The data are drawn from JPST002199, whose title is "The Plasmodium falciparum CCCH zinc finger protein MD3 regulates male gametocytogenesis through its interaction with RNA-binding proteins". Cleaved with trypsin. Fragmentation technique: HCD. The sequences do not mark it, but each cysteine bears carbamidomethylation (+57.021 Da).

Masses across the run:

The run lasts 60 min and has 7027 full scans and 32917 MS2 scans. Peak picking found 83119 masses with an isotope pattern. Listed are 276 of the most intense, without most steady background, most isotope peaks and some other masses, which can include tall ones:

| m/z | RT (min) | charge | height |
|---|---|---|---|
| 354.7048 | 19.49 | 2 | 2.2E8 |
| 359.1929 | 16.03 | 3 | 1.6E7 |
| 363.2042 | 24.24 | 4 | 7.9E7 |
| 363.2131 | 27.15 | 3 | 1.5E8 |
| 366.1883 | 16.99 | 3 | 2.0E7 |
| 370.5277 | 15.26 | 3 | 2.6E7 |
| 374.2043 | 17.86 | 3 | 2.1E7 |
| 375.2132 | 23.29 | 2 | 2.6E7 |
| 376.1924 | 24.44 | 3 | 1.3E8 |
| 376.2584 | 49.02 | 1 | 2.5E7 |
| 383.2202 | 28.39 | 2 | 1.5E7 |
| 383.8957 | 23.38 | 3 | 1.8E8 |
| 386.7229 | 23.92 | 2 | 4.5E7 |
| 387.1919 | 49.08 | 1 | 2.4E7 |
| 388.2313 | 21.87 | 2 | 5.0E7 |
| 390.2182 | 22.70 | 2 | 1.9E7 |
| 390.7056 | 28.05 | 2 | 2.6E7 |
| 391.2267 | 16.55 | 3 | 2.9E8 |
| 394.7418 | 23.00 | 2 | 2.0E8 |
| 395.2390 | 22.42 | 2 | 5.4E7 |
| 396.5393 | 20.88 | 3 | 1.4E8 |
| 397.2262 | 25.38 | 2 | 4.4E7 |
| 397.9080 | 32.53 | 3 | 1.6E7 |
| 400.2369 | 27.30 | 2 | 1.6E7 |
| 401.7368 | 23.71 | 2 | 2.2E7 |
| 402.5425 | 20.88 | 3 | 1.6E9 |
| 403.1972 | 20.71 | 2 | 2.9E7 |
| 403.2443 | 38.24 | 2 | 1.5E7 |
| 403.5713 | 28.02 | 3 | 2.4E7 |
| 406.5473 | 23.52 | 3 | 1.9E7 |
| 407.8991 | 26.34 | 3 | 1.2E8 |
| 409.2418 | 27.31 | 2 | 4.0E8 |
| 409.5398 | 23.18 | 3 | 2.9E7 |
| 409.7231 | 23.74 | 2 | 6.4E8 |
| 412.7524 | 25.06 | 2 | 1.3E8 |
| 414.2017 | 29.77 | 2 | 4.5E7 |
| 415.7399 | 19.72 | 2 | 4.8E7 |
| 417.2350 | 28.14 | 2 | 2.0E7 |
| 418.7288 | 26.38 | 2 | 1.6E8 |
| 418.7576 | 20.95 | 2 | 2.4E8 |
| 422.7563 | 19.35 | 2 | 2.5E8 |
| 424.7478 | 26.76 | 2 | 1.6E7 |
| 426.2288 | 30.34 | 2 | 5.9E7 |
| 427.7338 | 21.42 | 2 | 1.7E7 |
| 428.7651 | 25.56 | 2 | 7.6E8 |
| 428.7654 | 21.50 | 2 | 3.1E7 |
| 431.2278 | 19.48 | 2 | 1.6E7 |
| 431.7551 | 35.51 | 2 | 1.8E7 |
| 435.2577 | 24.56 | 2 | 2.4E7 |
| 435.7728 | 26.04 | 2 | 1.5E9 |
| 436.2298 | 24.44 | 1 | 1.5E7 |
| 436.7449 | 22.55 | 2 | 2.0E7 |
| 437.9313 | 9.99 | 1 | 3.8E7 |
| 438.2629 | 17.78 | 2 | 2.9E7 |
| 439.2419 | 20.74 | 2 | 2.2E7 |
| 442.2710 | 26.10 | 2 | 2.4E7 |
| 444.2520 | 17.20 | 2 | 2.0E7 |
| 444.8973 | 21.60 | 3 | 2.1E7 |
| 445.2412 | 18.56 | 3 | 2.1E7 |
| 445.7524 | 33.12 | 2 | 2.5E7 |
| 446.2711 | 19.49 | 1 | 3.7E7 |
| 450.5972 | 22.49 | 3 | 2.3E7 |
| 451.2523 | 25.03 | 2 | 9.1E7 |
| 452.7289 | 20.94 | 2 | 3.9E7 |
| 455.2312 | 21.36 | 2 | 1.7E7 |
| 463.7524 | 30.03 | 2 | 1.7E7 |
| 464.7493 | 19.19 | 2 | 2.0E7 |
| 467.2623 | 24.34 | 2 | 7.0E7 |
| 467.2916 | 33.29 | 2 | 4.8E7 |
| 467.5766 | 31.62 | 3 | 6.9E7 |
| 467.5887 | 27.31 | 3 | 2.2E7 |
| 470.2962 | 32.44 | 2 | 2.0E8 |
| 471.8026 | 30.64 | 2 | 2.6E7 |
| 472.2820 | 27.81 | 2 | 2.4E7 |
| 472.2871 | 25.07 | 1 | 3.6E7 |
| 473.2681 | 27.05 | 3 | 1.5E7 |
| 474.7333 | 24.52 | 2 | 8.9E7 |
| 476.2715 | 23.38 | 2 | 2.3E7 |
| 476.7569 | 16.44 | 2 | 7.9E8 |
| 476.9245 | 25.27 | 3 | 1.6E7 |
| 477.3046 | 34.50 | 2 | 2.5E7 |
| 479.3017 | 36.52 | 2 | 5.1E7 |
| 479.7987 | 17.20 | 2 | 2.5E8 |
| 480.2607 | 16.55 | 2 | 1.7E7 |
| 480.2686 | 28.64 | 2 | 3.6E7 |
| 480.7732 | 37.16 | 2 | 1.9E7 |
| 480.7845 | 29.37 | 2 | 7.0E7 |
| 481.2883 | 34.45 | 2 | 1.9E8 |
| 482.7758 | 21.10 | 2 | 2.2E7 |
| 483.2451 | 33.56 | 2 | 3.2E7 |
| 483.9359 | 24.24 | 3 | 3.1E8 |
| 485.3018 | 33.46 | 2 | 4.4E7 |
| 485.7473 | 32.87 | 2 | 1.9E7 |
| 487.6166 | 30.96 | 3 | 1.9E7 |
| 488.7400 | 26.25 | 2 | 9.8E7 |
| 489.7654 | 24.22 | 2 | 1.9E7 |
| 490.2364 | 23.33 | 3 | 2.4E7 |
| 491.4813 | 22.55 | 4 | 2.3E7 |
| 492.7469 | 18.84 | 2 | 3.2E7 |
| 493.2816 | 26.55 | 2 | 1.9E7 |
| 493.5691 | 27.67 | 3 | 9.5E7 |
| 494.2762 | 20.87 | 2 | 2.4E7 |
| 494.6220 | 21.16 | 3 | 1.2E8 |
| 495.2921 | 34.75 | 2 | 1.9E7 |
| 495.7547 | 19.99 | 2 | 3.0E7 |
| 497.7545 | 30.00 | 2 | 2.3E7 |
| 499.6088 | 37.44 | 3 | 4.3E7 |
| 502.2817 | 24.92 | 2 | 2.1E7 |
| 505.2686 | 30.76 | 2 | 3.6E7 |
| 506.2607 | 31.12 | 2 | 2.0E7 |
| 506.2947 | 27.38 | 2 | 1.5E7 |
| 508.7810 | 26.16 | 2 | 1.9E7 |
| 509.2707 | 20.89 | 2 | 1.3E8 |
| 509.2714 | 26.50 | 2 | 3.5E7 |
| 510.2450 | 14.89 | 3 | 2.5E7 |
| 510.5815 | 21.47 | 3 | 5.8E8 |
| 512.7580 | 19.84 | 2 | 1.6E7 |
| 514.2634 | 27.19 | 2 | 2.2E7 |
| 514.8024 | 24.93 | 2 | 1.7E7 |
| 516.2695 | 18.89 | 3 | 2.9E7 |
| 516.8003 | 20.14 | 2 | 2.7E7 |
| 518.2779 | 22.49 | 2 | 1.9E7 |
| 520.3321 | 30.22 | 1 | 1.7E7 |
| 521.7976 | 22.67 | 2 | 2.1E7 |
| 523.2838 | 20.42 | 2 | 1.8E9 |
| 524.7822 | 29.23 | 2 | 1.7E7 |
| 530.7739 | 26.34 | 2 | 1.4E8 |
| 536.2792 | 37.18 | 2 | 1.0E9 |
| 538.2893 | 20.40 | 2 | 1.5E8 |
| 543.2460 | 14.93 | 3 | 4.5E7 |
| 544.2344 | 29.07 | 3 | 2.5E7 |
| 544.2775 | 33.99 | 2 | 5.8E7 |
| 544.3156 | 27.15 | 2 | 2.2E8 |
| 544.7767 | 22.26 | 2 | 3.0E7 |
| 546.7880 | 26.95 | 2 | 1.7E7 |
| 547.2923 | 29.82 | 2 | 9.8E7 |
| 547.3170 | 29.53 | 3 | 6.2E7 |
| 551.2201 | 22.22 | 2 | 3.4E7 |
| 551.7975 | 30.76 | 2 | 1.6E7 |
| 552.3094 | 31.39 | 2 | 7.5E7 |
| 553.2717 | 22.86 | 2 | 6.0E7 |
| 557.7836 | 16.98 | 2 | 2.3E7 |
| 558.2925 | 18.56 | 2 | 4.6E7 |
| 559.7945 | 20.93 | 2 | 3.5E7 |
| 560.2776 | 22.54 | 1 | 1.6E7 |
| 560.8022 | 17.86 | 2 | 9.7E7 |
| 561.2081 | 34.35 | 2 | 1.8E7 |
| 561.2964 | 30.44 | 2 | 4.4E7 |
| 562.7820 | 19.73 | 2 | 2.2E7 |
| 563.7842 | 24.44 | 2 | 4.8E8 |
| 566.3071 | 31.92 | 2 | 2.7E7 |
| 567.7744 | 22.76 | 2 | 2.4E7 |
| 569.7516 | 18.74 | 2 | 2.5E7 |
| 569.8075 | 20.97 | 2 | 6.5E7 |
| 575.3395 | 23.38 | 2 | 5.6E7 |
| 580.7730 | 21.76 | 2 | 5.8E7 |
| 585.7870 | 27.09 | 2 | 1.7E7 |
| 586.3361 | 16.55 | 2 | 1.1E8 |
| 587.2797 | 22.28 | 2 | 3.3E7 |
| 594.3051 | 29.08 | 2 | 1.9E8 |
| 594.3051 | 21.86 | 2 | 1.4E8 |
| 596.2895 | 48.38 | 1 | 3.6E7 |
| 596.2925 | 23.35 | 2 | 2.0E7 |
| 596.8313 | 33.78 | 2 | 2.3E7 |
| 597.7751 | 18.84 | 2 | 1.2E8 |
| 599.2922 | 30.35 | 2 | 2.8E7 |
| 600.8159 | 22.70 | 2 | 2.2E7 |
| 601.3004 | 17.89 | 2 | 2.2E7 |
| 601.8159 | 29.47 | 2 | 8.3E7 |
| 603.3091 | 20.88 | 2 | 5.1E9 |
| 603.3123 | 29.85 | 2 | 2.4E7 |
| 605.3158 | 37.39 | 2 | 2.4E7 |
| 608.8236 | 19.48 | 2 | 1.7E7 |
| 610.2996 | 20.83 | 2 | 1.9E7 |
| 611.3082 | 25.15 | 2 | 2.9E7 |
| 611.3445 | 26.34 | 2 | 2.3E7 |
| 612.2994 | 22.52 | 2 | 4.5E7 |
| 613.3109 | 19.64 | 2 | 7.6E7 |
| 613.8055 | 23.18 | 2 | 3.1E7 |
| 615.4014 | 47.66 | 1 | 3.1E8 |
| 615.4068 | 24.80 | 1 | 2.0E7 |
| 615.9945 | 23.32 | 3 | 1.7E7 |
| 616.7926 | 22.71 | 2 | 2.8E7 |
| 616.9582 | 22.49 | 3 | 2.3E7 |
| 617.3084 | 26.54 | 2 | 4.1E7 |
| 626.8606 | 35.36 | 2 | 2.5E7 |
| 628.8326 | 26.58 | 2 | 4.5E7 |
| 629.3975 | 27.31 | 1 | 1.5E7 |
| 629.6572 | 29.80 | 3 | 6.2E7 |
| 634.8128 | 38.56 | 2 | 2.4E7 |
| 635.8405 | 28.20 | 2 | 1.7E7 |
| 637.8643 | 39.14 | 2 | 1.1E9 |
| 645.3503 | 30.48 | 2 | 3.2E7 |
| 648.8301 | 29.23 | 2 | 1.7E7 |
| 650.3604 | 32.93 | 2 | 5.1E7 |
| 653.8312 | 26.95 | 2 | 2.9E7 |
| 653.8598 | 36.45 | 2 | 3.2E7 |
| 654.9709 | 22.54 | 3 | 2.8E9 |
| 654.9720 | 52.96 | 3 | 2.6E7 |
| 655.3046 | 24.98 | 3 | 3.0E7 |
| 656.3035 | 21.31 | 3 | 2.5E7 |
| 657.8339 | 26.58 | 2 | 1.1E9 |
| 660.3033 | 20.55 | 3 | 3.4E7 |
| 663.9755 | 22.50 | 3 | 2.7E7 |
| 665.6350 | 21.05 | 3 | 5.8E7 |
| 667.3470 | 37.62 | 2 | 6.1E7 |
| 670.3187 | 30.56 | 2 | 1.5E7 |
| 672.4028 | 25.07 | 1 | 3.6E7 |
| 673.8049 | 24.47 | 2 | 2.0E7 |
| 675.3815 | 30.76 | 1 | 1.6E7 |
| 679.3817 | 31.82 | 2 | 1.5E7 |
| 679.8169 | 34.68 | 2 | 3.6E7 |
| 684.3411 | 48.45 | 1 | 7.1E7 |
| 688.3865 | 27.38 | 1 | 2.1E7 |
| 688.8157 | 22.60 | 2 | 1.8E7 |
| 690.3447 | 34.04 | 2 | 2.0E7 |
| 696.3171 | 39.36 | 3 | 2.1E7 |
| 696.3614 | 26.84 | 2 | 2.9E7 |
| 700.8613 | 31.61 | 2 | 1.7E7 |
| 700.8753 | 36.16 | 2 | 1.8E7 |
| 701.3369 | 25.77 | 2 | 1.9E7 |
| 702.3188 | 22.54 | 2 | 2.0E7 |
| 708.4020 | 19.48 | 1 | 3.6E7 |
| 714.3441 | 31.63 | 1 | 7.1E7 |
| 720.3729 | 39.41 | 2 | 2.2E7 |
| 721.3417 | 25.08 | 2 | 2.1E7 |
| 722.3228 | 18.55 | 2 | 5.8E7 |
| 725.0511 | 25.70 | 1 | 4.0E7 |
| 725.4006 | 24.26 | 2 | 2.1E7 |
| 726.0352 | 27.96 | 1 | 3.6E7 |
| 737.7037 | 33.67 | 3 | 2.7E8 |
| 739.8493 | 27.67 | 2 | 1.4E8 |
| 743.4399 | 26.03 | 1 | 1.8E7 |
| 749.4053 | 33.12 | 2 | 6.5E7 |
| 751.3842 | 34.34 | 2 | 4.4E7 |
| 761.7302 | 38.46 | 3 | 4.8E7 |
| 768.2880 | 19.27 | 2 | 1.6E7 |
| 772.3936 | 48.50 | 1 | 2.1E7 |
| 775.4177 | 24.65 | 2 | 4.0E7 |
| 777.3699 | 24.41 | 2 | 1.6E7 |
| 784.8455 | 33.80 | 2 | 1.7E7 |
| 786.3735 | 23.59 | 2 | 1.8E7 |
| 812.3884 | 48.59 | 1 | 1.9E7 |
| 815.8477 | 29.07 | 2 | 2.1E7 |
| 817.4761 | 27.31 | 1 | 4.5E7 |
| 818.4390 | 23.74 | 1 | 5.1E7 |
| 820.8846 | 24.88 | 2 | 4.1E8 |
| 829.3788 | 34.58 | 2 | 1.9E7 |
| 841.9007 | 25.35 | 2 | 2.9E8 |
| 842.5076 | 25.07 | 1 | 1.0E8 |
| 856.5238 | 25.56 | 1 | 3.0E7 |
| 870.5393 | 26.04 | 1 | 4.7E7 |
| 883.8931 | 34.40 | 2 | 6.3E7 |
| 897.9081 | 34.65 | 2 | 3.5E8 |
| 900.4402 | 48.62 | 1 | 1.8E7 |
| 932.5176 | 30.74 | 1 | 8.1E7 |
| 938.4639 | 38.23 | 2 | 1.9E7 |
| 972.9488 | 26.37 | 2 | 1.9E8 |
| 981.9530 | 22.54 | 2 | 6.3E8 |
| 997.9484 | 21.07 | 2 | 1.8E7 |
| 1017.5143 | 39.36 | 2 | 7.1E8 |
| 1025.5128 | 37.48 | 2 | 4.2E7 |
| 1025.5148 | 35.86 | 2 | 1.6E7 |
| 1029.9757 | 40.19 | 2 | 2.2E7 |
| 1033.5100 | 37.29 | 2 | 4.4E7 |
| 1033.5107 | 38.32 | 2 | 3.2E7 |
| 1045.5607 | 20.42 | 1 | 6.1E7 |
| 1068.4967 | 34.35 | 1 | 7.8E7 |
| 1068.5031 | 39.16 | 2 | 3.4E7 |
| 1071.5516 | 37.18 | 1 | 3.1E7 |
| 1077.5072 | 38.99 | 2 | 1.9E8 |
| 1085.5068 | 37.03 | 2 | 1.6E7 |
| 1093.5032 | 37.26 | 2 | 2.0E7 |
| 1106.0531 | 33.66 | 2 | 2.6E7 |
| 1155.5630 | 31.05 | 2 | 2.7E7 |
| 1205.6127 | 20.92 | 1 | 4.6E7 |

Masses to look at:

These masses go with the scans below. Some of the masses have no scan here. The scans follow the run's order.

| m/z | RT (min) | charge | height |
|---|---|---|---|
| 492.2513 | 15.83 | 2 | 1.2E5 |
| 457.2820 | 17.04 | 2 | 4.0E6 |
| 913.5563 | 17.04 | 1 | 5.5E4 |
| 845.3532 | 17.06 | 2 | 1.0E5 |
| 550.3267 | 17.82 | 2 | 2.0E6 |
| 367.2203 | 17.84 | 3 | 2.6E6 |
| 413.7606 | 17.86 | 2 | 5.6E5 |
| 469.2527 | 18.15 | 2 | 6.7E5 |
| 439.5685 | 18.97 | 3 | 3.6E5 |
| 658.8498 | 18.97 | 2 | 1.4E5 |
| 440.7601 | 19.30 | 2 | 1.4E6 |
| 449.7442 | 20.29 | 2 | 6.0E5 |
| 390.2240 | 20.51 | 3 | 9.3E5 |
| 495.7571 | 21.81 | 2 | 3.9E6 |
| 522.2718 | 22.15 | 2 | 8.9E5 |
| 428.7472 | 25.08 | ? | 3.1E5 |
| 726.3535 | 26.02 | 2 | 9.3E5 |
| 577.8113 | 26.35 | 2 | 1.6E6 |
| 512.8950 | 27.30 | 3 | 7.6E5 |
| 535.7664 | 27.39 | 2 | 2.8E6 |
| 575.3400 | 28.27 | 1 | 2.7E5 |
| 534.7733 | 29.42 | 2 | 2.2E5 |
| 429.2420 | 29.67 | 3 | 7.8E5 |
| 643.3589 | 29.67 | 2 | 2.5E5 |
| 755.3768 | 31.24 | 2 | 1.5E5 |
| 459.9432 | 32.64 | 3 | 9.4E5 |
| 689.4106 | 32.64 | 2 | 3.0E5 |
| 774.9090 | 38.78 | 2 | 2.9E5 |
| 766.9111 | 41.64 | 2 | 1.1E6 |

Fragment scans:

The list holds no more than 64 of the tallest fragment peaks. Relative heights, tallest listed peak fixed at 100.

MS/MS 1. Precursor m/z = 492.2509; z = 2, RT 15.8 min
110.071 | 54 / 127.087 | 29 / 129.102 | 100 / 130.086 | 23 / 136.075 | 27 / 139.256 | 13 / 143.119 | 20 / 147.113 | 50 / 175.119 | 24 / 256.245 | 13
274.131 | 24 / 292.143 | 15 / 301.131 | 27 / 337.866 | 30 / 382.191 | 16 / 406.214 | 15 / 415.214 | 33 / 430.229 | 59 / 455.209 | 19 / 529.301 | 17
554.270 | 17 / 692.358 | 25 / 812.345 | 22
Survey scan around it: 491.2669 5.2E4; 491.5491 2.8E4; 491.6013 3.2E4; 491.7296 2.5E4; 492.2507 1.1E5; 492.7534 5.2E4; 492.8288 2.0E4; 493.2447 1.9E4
Labelled peaks: y1 +K = 147.113; y4 +PGE = 430.229; y5 +V = 529.301; y6 +Y = 692.358; y7++ +H = 415.214; b3 +GPH = 292.143; b4 +Y = 455.209; b5 +V = 554.270; y1-H2O = 129.102; y1-NH3 = 130.086; y7-H2O++ = 406.214; b3-H2O = 274.131; a2 = 127.087; int HY = 301.131; imm. H = 110.071; imm. Y = 136.075
Plausible peptides:
1. GPHYVPGEK, confident

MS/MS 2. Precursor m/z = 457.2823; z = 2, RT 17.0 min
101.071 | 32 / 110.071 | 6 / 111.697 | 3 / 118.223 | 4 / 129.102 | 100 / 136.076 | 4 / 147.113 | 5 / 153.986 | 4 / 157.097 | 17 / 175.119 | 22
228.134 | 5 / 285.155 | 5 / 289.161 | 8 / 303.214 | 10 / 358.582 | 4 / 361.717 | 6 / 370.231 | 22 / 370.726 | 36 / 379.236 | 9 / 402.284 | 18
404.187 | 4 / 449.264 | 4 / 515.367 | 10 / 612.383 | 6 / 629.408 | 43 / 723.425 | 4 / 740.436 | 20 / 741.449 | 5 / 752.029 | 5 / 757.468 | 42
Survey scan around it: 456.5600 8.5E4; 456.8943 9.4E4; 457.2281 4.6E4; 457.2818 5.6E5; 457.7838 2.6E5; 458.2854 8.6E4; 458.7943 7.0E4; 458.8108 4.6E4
Labelled peaks: y1 +R = 175.119; y2 +K = 303.214; y3 +V = 402.284; y4 +I = 515.367; y5 +N = 629.408; y6 +Q = 757.468; y6++ = 379.236; b2 +GV = 157.097; b3 +Q = 285.155; b7++ = 370.231; y5-NH3 = 612.383; y6-NH3 = 740.436; y6-NH3++ = 370.726; b7-NH3++ = 361.717; a2 = 129.102; int VQ = 228.134; imm. Q = 101.071
Plausible peptides:
1. GVQNIVKR, confident

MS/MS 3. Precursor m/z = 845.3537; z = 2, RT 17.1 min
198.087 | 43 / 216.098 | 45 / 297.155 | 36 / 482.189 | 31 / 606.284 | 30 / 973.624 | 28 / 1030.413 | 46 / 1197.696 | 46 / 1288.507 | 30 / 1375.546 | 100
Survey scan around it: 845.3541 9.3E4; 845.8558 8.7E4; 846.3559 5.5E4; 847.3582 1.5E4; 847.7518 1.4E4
Labelled peaks: y5 = 606.284; y8 +CTY = 1030.413; y10 +EE = 1288.507; y11 +S = 1375.546; b2 +NT = 216.098; b2-H2O = 198.087; b3-H2O = 297.155
Plausible peptides:
1. NTVSEECTYSTNER, fairly confident

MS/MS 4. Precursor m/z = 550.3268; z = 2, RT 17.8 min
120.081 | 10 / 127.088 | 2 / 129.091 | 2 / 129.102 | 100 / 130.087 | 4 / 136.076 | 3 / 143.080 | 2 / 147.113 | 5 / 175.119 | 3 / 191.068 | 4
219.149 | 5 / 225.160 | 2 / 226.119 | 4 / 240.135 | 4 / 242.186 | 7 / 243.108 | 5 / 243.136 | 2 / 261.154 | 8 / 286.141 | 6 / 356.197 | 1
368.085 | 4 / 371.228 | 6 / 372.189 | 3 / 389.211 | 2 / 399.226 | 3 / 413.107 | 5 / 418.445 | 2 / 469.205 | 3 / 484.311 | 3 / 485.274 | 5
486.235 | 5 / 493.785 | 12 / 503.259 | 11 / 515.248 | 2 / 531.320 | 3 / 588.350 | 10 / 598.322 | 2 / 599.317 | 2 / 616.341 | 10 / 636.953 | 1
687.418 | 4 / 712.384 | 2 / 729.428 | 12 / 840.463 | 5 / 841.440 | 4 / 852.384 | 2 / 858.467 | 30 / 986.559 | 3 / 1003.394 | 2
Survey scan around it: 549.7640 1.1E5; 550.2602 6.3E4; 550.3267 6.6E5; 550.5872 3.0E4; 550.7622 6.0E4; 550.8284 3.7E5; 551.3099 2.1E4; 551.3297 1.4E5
Labelled peaks: y1 +K = 147.113; y2 +N = 261.154; y3 +Q = 389.211; y4 +N = 503.259; y5 +I = 616.341; y6 +L = 729.428; y7 +E = 858.467; y8 +K = 986.559; y8++ = 493.785; b2 +IK = 242.186; b3 +E = 371.228; b4 +L = 484.311; y1-H2O = 129.102; y1-NH3 = 130.087; y3-NH3 = 372.189; y4-NH3 = 486.235; y5-NH3 = 599.317; y7-H2O = 840.463; y7-NH3 = 841.440; y8-NH3++ = 485.274; b2-NH3 = 225.160; int NQ = 243.108
Plausible peptides:
1. IKELINQNK, confident

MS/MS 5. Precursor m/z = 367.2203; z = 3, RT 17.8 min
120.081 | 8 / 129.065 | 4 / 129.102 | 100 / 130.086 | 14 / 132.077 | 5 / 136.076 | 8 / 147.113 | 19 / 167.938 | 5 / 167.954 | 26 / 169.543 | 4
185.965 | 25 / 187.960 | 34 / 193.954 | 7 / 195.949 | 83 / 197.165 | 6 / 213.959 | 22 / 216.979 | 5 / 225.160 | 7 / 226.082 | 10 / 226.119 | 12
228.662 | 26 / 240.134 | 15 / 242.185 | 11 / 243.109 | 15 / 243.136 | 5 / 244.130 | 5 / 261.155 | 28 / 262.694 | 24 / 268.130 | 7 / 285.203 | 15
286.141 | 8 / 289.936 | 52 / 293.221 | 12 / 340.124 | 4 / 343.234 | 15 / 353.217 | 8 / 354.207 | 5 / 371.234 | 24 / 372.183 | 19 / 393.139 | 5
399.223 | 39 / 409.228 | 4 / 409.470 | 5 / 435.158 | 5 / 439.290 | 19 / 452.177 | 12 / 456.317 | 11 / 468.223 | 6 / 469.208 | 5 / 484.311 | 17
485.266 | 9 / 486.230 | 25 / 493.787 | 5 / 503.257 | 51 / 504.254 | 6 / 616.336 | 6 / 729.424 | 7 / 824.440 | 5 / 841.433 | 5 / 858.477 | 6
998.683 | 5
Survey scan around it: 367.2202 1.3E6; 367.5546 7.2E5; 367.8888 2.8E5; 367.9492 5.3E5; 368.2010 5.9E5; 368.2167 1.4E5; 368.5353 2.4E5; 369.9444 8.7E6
The same neutral mass as scan 4, at another charge and at about the same time. Recurring here: scan 4's b4, y1, y2, y4, y5, y6, y7 and y8++.
Labelled peaks: y1 +K = 147.113; y2 +N = 261.155; y4 +NQ = 503.257; y5 +I = 616.336; y6 +L = 729.424; y7 +E = 858.477; y8++ +K = 493.787; b2 +IK = 242.185; b3 +E = 371.234; b4 +L = 484.311; y1-H2O = 129.102; y1-NH3 = 130.086; y2-NH3 = 244.130; y3-NH3 = 372.183; y4-NH3 = 486.230; y7-NH3 = 841.433; y8-NH3++ = 485.266; b2-NH3 = 225.160; b3-H2O = 353.217; b3-NH3 = 354.207; a3 = 343.234; a4 = 456.317
Plausible peptides:
1. IKELINQNK, confident

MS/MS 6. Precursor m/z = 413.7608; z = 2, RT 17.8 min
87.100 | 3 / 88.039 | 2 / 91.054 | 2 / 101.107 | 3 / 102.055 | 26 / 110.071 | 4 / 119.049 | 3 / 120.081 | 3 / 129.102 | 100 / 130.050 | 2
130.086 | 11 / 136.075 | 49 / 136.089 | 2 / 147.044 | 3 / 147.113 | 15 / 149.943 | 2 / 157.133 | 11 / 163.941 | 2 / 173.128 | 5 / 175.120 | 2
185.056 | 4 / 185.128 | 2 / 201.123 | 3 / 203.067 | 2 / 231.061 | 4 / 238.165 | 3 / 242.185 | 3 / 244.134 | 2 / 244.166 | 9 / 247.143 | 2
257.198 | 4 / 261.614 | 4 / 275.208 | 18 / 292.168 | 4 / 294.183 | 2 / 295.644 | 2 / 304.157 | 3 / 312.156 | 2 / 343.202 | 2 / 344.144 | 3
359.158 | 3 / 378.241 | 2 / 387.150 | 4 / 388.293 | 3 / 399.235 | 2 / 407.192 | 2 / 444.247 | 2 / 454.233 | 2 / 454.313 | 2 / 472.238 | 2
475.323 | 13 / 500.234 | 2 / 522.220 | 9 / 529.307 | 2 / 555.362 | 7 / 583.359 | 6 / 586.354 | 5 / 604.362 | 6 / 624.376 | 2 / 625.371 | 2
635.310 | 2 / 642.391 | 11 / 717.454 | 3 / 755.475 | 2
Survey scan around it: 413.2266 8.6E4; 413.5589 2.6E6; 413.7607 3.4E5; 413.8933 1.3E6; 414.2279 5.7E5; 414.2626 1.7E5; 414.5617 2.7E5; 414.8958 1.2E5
Labelled peaks: y1 +K = 147.113; y2 +P = 244.166; y4 +RE = 529.307; y5 +L = 642.391; y6 +L = 755.475; y6++ = 378.241; b2 +AL = 185.128; b4 +LR = 454.313; b5 +E = 583.359; y1-H2O = 129.102; y1-NH3 = 130.086; y5-H2O = 624.376; y5-NH3 = 625.371; a2 = 157.133; a5 = 555.362; imm. K = 101.107; imm. E = 102.055
Plausible peptides:
1. ALLREPK, confident

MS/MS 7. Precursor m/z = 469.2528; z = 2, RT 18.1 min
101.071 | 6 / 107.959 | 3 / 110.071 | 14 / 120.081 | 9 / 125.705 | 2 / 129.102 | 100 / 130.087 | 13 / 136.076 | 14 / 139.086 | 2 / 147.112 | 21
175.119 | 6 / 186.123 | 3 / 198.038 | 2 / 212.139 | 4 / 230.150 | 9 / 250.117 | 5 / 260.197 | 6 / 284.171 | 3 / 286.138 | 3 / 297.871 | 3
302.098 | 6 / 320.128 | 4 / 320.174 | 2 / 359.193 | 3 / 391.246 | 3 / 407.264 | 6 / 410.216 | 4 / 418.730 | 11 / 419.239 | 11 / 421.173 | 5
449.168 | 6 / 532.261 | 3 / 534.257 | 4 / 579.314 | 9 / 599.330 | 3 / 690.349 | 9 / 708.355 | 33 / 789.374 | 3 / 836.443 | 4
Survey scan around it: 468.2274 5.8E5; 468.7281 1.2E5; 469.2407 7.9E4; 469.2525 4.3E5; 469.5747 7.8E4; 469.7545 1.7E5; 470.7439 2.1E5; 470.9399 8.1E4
Labelled peaks: y1 +K = 147.112; y2 +I = 260.197; y3 +F = 407.264; y5 +GD = 579.314; y6 +E = 708.355; y7 +K = 836.443; y7++ = 418.730; b2 +TK = 230.150; b3 +E = 359.193; y1-H2O = 129.102; y1-NH3 = 130.087; y6-H2O = 690.349; y7-NH3++ = 410.216; b2-H2O = 212.139; int EGD = 302.098; int EGDF = 449.168; imm. F = 120.081
Plausible peptides:
1. TKEGDFIK, confident

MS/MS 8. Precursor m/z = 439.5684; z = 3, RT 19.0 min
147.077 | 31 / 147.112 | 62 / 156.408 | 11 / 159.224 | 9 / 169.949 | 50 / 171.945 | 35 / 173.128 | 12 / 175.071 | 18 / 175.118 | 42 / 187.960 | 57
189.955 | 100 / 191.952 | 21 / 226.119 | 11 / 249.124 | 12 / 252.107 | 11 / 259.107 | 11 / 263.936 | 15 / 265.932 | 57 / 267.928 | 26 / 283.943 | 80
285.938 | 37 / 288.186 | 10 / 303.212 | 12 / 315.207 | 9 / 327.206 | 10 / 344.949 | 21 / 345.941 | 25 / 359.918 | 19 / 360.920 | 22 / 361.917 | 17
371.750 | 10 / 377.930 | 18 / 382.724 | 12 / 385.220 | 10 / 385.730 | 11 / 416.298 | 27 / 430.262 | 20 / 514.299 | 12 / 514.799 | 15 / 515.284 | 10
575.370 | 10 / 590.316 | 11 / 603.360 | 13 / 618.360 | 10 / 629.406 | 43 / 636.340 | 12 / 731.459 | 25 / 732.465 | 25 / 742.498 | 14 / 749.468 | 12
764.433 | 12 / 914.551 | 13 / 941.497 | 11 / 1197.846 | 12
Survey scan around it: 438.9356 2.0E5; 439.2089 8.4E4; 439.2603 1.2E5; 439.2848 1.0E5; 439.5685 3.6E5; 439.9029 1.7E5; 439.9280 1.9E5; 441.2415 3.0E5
Labelled peaks: y1 +R = 175.118; y2 +K = 303.212; y3 +I = 416.298; y5 +NV = 629.406; y5++ = 315.207; y6 +I = 742.498; y6++ = 371.750; y8 +GD = 914.551; y9++ +N = 514.799; b2 +SS = 175.071; a2 = 147.077
Plausible peptides:
1. SSNNGDINVIKR, confident

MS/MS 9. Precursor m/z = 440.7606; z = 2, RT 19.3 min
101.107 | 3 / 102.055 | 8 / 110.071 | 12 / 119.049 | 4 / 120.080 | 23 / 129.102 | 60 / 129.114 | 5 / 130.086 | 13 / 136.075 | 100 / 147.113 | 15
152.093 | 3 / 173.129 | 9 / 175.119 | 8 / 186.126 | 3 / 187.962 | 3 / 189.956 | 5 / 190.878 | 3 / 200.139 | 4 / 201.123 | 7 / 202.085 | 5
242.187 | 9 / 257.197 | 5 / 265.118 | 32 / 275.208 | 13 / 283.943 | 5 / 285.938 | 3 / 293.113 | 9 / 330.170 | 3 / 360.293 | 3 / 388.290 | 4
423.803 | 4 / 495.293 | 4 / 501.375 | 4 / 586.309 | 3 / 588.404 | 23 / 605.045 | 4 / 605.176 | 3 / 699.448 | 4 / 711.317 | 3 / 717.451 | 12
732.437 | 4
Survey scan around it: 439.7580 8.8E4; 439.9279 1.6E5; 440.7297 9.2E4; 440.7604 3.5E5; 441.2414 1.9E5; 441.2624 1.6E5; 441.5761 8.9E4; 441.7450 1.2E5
Labelled peaks: y1 +K = 147.113; y2 +K = 275.208; y3 +L = 388.290; y4 +L = 501.375; y5 +S = 588.404; y6 +E = 717.451; b2 +YE = 293.113; y1-H2O = 129.102; y1-NH3 = 130.086; y2-H2O = 257.197; a2 = 265.118; int SL-CO = 173.129; int SL = 201.123; int LK = 242.187; imm. K = 101.107; imm. E = 102.055; imm. Y = 136.075
Plausible peptides:
1. YESLLKK, confident

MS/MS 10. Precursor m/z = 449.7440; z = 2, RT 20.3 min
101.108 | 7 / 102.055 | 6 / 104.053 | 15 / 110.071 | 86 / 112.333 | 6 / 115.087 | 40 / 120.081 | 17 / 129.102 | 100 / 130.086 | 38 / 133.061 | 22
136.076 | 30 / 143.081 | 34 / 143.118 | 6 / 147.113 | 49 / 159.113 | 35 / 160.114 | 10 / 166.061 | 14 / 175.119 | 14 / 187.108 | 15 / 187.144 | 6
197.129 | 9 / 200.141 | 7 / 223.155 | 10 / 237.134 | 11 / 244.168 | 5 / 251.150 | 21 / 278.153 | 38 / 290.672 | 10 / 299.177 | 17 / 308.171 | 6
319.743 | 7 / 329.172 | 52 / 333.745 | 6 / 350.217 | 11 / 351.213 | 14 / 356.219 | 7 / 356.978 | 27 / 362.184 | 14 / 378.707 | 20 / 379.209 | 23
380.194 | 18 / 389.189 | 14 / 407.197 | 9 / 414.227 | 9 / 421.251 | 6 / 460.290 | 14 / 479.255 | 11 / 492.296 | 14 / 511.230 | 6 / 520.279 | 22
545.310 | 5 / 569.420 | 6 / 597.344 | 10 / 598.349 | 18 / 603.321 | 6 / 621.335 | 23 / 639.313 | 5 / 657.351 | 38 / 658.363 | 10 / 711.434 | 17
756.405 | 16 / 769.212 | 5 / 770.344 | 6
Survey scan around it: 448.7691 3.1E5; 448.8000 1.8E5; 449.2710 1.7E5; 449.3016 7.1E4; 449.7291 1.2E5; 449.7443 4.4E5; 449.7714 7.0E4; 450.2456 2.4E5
Labelled peaks: y1 +K = 147.113; y2 +M = 278.153; y3 +E = 407.197; y4 +I = 520.279; y5 +H = 657.351; y5++ = 329.172; y6 +V = 756.405; y6++ = 378.707; y7++ +A = 414.227; b2 +AA = 143.081; b4 +VH = 379.209; b5 +I = 492.296; b6 +E = 621.335; y1-H2O = 129.102; y1-NH3 = 130.086; y3-H2O = 389.189; b6-H2O = 603.321; a2 = 115.087; a4 = 351.213; int HI-CO = 223.155; int VH = 237.134; int HI = 251.150; int AVH = 308.171; int VHI = 350.217; int HIE-H2O = 362.184; int HIE = 380.194; int HIEM = 511.230; imm. K = 101.108; imm. E = 102.055; imm. M = 104.053; imm. H = 110.071
Plausible peptides:
1. AAVHIEMK, confident

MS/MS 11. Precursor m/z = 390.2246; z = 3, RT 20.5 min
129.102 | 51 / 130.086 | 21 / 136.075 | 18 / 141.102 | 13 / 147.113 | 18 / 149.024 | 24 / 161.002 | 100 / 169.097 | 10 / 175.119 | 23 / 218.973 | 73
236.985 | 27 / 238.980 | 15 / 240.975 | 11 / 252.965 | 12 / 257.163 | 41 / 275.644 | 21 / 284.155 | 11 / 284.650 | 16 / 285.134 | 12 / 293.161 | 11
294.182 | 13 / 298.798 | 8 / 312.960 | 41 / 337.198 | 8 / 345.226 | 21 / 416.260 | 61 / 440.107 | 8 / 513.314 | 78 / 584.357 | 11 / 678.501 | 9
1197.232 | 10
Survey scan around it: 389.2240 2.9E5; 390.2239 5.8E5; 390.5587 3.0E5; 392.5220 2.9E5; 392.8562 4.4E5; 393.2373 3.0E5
Labelled peaks: y1 +R = 175.119; y3 +GL = 345.226; y4 +A = 416.260; y5 +P = 513.314; y5++ = 257.163; y6 +A = 584.357; b3 +KAH = 337.198; b5++ +FT = 293.161; b5-H2O++ = 284.155; b5-NH3++ = 284.650
Plausible peptides:
1. KAHFTAPAGLR, confident

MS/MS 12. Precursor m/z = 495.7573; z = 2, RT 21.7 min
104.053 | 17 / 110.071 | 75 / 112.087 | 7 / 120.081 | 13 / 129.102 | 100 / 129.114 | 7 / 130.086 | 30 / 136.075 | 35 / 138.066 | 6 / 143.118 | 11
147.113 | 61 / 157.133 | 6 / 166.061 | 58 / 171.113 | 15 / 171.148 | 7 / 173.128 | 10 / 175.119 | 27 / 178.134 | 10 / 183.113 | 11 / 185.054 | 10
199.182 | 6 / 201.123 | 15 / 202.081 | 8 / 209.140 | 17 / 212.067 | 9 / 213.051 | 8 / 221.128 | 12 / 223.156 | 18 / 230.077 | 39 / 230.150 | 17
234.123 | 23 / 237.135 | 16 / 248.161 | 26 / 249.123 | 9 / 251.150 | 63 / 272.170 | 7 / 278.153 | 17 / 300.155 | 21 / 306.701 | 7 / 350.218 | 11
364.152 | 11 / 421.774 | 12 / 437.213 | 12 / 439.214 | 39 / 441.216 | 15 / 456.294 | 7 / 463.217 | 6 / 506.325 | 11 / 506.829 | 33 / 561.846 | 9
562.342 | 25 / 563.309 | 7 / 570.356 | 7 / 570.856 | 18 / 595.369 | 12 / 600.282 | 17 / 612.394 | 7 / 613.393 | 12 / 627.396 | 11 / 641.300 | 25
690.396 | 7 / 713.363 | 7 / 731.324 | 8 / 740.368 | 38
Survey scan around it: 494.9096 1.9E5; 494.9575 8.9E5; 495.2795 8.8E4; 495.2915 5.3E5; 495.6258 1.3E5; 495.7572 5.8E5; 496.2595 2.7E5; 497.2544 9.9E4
Labelled peaks: y1 +K = 147.113; y2 +M = 278.153; y3 +Y = 441.216; y5 +AE = 641.300; y6 +V = 740.368; y7++ +H = 439.214; b2 +IH = 251.150; b3 +V = 350.218; b6 +AEY = 713.363; y1-H2O = 129.102; y1-NH3 = 130.086; a2 = 223.156; int VAE = 300.155; int AEY = 364.152; int HVAE = 437.213; int VAEY = 463.217; imm. M = 104.053; imm. H = 110.071; imm. Y = 136.075
Plausible peptides:
1. IHVAEYMK, tentative
2. LHVAEYMK, tentative
The I/L forms fit the peaks equally well.

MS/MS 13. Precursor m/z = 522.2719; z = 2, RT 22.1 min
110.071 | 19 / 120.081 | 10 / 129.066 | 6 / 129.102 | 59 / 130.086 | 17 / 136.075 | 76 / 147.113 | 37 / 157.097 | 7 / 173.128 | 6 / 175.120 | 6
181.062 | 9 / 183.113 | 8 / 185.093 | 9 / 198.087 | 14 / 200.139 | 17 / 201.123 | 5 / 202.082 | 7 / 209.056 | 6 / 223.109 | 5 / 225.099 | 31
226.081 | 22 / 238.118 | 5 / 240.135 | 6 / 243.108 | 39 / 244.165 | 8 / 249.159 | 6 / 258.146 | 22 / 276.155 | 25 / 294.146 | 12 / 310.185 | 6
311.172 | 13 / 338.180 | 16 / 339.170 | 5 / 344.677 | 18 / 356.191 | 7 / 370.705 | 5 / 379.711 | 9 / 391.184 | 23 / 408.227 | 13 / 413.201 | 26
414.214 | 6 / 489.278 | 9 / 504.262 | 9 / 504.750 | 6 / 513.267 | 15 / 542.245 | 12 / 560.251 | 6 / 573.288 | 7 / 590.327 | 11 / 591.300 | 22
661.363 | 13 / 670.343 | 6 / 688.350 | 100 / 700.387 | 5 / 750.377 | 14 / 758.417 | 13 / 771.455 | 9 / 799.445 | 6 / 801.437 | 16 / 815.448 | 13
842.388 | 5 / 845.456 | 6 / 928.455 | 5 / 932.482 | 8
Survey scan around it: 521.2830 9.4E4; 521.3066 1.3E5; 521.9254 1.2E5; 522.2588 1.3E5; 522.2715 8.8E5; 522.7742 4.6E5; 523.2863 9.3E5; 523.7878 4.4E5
Labelled peaks: y1 +K = 147.113; y2 +E = 276.155; y3 +D = 391.184; y4 +I = 504.262; y5 +S = 591.300; y6 +P = 688.350; y6++ = 344.677; y7 +I = 801.437; b2 +QN = 243.108; b3 +I = 356.191; y1-H2O = 129.102; y1-NH3 = 130.086; y2-H2O = 258.146; y5-H2O = 573.288; y6-H2O = 670.343; b2-H2O = 225.099; b2-NH3 = 226.081; b3-H2O = 338.180; b3-NH3 = 339.170; b7-H2O = 750.377; precursor-H2O++ = 513.267; int PS-CO = 157.097; int SI-CO = 173.128; int SI-H2O = 183.113; int PS = 185.093; int SI = 201.123; int PSID = 413.201; int PSIDE = 542.245
Plausible peptides:
1. QNIPSIDEK, confident

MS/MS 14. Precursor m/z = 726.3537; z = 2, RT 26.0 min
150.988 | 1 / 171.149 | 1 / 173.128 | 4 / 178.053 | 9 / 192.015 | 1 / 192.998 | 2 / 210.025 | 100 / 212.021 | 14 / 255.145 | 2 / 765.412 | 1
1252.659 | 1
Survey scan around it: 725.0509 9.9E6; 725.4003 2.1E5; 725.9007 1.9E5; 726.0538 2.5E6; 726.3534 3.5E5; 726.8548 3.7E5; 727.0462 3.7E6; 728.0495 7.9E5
Labelled peaks: y6 = 765.412; a2 = 173.128
Plausible peptides:
1. SINNEEYELNVK, tentative

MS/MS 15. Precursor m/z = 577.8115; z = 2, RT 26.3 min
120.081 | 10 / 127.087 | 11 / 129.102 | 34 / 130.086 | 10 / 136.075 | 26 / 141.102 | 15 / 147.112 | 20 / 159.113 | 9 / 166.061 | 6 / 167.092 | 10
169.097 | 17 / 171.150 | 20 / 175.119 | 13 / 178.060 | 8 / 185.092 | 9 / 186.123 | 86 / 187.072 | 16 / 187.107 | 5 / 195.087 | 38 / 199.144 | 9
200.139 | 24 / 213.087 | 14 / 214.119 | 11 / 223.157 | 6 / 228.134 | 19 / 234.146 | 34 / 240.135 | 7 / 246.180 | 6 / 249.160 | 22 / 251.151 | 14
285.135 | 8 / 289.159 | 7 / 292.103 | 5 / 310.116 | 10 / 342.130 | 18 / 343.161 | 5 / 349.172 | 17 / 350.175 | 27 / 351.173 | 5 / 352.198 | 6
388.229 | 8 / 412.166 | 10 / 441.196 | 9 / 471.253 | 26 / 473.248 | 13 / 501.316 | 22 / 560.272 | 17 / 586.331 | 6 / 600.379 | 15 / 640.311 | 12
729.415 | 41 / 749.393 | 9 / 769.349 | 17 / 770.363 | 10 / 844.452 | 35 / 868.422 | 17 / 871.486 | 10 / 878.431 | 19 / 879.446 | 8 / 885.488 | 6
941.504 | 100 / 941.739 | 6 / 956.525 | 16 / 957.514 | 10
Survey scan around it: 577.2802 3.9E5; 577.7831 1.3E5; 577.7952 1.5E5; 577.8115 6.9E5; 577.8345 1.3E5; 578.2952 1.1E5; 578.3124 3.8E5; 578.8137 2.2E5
Labelled peaks: y1 +R = 175.119; y2 +N = 289.159; y3 +V = 388.229; y4 +L = 501.316; y5 +V = 600.379; y6 +E = 729.415; y7 +D = 844.452; y8 +P = 941.504; y8++ = 471.253; b2 +NV = 214.119; b7-H2O = 749.393; a2 = 186.123; int PDE = 342.130; int VPDE = 441.196
Plausible peptides:
1. NVPDEVLVNR, confident

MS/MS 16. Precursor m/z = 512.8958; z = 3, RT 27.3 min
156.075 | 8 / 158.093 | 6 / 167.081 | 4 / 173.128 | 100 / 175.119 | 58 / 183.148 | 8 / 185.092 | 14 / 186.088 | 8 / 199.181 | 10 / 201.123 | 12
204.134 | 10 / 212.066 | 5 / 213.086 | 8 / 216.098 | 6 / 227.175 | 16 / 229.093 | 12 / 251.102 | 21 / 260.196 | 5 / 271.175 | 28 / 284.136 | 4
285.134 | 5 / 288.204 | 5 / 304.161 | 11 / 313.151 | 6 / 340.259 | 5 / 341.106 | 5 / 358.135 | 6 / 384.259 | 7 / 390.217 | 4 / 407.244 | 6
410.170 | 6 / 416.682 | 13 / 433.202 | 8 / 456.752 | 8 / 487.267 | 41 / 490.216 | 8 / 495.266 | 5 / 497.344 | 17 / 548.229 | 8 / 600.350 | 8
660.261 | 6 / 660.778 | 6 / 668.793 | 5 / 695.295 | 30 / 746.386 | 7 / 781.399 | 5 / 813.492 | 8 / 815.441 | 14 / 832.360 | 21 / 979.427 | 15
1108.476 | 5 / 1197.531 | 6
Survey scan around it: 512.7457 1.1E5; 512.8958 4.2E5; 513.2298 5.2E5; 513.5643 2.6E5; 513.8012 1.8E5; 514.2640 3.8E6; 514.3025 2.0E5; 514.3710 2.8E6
Labelled peaks: y1 +R = 175.119; y2 +E = 304.161; y3 +E = 433.202; y4 +D = 548.229; y5 +F = 695.295; y6 +H = 832.360; y6++ = 416.682; y7 +F = 979.427; y7++ = 490.216; y8 +E = 1108.476; b2 +SL = 201.123; y1-NH3 = 158.093; y10-NH3++ = 660.261; a2 = 173.128; int NN = 229.093; int FH = 285.134; int NNE = 358.135
Plausible peptides:
1. SLNNEFHFDEER, confident

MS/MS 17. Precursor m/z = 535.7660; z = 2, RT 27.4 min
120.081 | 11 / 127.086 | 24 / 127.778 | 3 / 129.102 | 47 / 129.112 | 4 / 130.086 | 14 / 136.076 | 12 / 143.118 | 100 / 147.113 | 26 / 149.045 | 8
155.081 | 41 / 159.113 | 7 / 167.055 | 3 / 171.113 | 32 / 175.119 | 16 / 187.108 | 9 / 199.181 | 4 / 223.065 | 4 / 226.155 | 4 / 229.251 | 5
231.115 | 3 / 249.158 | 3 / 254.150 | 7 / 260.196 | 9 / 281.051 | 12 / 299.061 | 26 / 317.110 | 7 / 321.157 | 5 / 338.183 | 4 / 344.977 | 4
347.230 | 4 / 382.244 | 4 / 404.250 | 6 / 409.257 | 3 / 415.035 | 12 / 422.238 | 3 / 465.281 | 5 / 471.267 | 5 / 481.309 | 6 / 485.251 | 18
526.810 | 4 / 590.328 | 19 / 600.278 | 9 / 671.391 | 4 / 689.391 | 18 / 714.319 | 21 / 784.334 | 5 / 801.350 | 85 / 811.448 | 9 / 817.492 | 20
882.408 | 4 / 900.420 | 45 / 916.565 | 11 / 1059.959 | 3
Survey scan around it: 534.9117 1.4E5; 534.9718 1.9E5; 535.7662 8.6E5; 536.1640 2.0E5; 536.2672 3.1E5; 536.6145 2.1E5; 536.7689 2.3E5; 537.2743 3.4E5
Labelled peaks: y1 +R = 175.119; y2 +Y = 338.183; y3 +F = 485.251; y4 +D = 600.278; y5 +N = 714.319; y6 +S = 801.350; y7 +V = 900.420; b2 +GI = 171.113; y2-NH3 = 321.157; y6-NH3 = 784.334; y7-H2O = 882.408; a2 = 143.118; int VS-CO = 159.113; int VS = 187.108; int SND = 317.110; imm. F = 120.081; imm. R = 129.112; imm. Y = 136.076
Plausible peptides:
1. GIVSNDFYR, confident

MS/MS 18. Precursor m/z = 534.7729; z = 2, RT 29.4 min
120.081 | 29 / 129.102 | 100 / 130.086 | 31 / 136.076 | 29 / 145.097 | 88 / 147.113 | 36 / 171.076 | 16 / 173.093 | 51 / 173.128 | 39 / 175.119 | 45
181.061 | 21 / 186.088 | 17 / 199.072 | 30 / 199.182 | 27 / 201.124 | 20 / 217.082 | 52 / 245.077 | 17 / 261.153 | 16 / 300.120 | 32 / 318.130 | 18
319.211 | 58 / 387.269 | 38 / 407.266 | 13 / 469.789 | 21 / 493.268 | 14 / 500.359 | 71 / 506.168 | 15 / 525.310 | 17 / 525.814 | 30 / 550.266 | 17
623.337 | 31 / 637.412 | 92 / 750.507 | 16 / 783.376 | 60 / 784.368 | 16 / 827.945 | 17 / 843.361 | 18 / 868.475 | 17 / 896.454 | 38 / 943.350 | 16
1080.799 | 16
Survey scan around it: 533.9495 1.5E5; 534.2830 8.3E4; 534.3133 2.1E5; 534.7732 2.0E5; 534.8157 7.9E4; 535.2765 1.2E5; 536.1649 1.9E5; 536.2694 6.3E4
Labelled peaks: y1 +K = 147.113; y3 +FI = 407.266; y5 +ES = 623.337; y6 +C = 783.376; y7 +L = 896.454; b2 +TA = 173.093; y1-H2O = 129.102; y1-NH3 = 130.086; a2 = 145.097; imm. F = 120.081
Plausible peptides:
1. TALCESFIK, confident

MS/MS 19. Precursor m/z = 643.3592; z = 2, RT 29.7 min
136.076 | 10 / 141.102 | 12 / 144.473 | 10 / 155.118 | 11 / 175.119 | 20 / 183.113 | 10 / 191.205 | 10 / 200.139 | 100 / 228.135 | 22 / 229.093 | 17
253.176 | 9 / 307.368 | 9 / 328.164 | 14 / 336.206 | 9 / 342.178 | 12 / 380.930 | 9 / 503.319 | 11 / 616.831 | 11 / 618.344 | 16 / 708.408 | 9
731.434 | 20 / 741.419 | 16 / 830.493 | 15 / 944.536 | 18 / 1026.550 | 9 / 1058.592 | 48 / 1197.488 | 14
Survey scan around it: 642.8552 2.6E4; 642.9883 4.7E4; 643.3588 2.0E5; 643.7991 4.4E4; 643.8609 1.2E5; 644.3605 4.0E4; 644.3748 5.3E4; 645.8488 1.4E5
Labelled peaks: y4 = 503.319; y5 +D = 618.344; y6 +I = 731.434; y7 +V = 830.493; y8 +N = 944.536; y9 +N = 1058.592; b2 +NI = 228.135; b3 +N = 342.178; a2 = 200.139; int NN = 229.093; int NNV = 328.164
Plausible peptides:
1. NINNVIDDLKK, confident

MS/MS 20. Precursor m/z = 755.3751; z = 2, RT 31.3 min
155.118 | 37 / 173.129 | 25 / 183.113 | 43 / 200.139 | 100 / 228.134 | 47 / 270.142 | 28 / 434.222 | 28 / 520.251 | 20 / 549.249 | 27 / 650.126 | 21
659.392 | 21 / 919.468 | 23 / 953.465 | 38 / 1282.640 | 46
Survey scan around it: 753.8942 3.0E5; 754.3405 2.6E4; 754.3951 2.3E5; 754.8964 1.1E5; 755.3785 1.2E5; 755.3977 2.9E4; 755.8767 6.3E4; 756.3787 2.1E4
Labelled peaks: y4 = 434.222; y5 +D = 549.249; y8 +YQL = 953.465; y11 +SEL = 1282.640; b2 +NI = 228.134; a2 = 200.139
Plausible peptides:
1. NISELYQLDGETK, fairly confident

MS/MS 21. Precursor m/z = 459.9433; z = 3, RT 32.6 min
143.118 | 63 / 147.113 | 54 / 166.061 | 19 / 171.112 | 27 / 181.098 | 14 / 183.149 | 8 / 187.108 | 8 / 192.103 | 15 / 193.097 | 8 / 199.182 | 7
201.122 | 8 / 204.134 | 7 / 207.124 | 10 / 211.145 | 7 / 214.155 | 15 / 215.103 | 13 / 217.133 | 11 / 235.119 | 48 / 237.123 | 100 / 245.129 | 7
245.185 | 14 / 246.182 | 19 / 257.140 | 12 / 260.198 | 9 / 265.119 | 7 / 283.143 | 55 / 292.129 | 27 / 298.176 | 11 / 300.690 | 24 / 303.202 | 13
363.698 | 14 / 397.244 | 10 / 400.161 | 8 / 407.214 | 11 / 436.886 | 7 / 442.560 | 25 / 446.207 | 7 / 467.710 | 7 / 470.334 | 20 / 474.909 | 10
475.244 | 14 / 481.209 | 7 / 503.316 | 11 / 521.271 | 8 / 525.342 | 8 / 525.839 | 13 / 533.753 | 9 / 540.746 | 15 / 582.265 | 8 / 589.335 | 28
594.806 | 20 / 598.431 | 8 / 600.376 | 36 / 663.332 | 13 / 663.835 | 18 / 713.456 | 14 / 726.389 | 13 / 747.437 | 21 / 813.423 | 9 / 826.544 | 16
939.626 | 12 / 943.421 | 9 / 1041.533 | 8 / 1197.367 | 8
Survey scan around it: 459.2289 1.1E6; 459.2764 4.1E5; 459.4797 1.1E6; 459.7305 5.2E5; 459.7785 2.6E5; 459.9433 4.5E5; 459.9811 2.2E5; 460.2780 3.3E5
Labelled peaks: y1 +K = 147.113; y2 +I = 260.198; y4 +PI = 470.334; y5 +K = 598.431; y6 +D = 713.456; y7 +I = 826.544; y8 +I = 939.626; y9-H2O++ = 525.342; y9-NH3++ = 525.839; a2 = 283.143
Plausible peptides:
1. FYQIIDKPIIK, confident

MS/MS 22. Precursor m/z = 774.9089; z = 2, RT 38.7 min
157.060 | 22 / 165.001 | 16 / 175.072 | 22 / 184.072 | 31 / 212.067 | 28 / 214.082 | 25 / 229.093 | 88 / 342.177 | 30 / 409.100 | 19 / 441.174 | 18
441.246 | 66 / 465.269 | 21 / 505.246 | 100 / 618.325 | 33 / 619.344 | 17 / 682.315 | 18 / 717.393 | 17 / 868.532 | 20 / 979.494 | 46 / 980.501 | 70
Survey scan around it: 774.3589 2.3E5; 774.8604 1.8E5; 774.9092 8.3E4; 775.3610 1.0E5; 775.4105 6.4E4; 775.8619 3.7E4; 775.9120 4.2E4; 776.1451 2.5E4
Labelled peaks: y6 = 618.325; y7 +V = 717.393; b2 +NN = 229.093; b3 +I = 342.177; b4 +Y = 505.246; y5-CH4SO = 441.246; b2-NH3 = 212.067
Plausible peptides:
1. NNIYDVLVIPGGM[Oxidation]K, fairly confident

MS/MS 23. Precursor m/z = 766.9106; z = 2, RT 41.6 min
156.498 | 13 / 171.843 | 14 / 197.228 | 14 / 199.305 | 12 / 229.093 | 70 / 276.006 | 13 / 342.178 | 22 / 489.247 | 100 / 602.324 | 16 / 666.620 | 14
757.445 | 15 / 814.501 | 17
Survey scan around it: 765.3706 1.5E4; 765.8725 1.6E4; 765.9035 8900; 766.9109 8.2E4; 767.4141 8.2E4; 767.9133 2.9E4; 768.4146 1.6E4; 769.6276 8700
Relative to scan 22, the neutral mass is about 16.00 Da lighter. Recurring here: scan 22's b2 and b3. Shifted by that mass: that scan's y6 to 602.324.
Labelled peaks: y5 = 489.247; y6 +I = 602.324; y8 +LV = 814.501; b2 +NN = 229.093; b3 +I = 342.178
Plausible peptides:
1. NNIYDVLVIPGGMK, fairly confident

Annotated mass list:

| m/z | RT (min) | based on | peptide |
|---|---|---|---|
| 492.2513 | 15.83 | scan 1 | GPHYVPGEK |
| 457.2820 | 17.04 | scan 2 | GVQNIVKR |
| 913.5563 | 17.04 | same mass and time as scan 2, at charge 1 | GVQNIVKR |
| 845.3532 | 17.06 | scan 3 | NTVSEECTYSTNER |
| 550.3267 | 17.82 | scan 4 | IKELINQNK |
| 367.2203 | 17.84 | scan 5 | IKELINQNK |
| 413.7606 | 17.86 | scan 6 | ALLREPK |
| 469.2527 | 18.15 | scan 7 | TKEGDFIK |
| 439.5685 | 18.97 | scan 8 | SSNNGDINVIKR |
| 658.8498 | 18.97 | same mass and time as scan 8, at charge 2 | SSNNGDINVIKR |
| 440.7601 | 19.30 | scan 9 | YESLLKK |
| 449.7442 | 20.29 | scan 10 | AAVHIEMK |
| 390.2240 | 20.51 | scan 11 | KAHFTAPAGLR |
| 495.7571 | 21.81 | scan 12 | IHVAEYMK (I or L uncertain) |
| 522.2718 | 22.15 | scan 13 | QNIPSIDEK |
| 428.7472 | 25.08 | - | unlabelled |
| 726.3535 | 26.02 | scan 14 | SINNEEYELNVK (uncertain) |
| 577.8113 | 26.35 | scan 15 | NVPDEVLVNR |
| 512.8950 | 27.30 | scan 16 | SLNNEFHFDEER |
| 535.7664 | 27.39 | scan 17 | GIVSNDFYR |
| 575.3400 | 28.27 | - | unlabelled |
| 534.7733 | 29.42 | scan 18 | TALCESFIK |
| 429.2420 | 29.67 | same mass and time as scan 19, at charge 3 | NINNVIDDLKK |
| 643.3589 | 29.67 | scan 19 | NINNVIDDLKK |
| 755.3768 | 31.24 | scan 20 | NISELYQLDGETK |
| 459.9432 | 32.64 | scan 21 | FYQIIDKPIIK |
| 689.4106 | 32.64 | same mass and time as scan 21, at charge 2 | FYQIIDKPIIK |
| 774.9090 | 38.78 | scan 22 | NNIYDVLVIPGGM[Oxidation]K |
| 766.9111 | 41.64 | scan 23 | NNIYDVLVIPGGMK |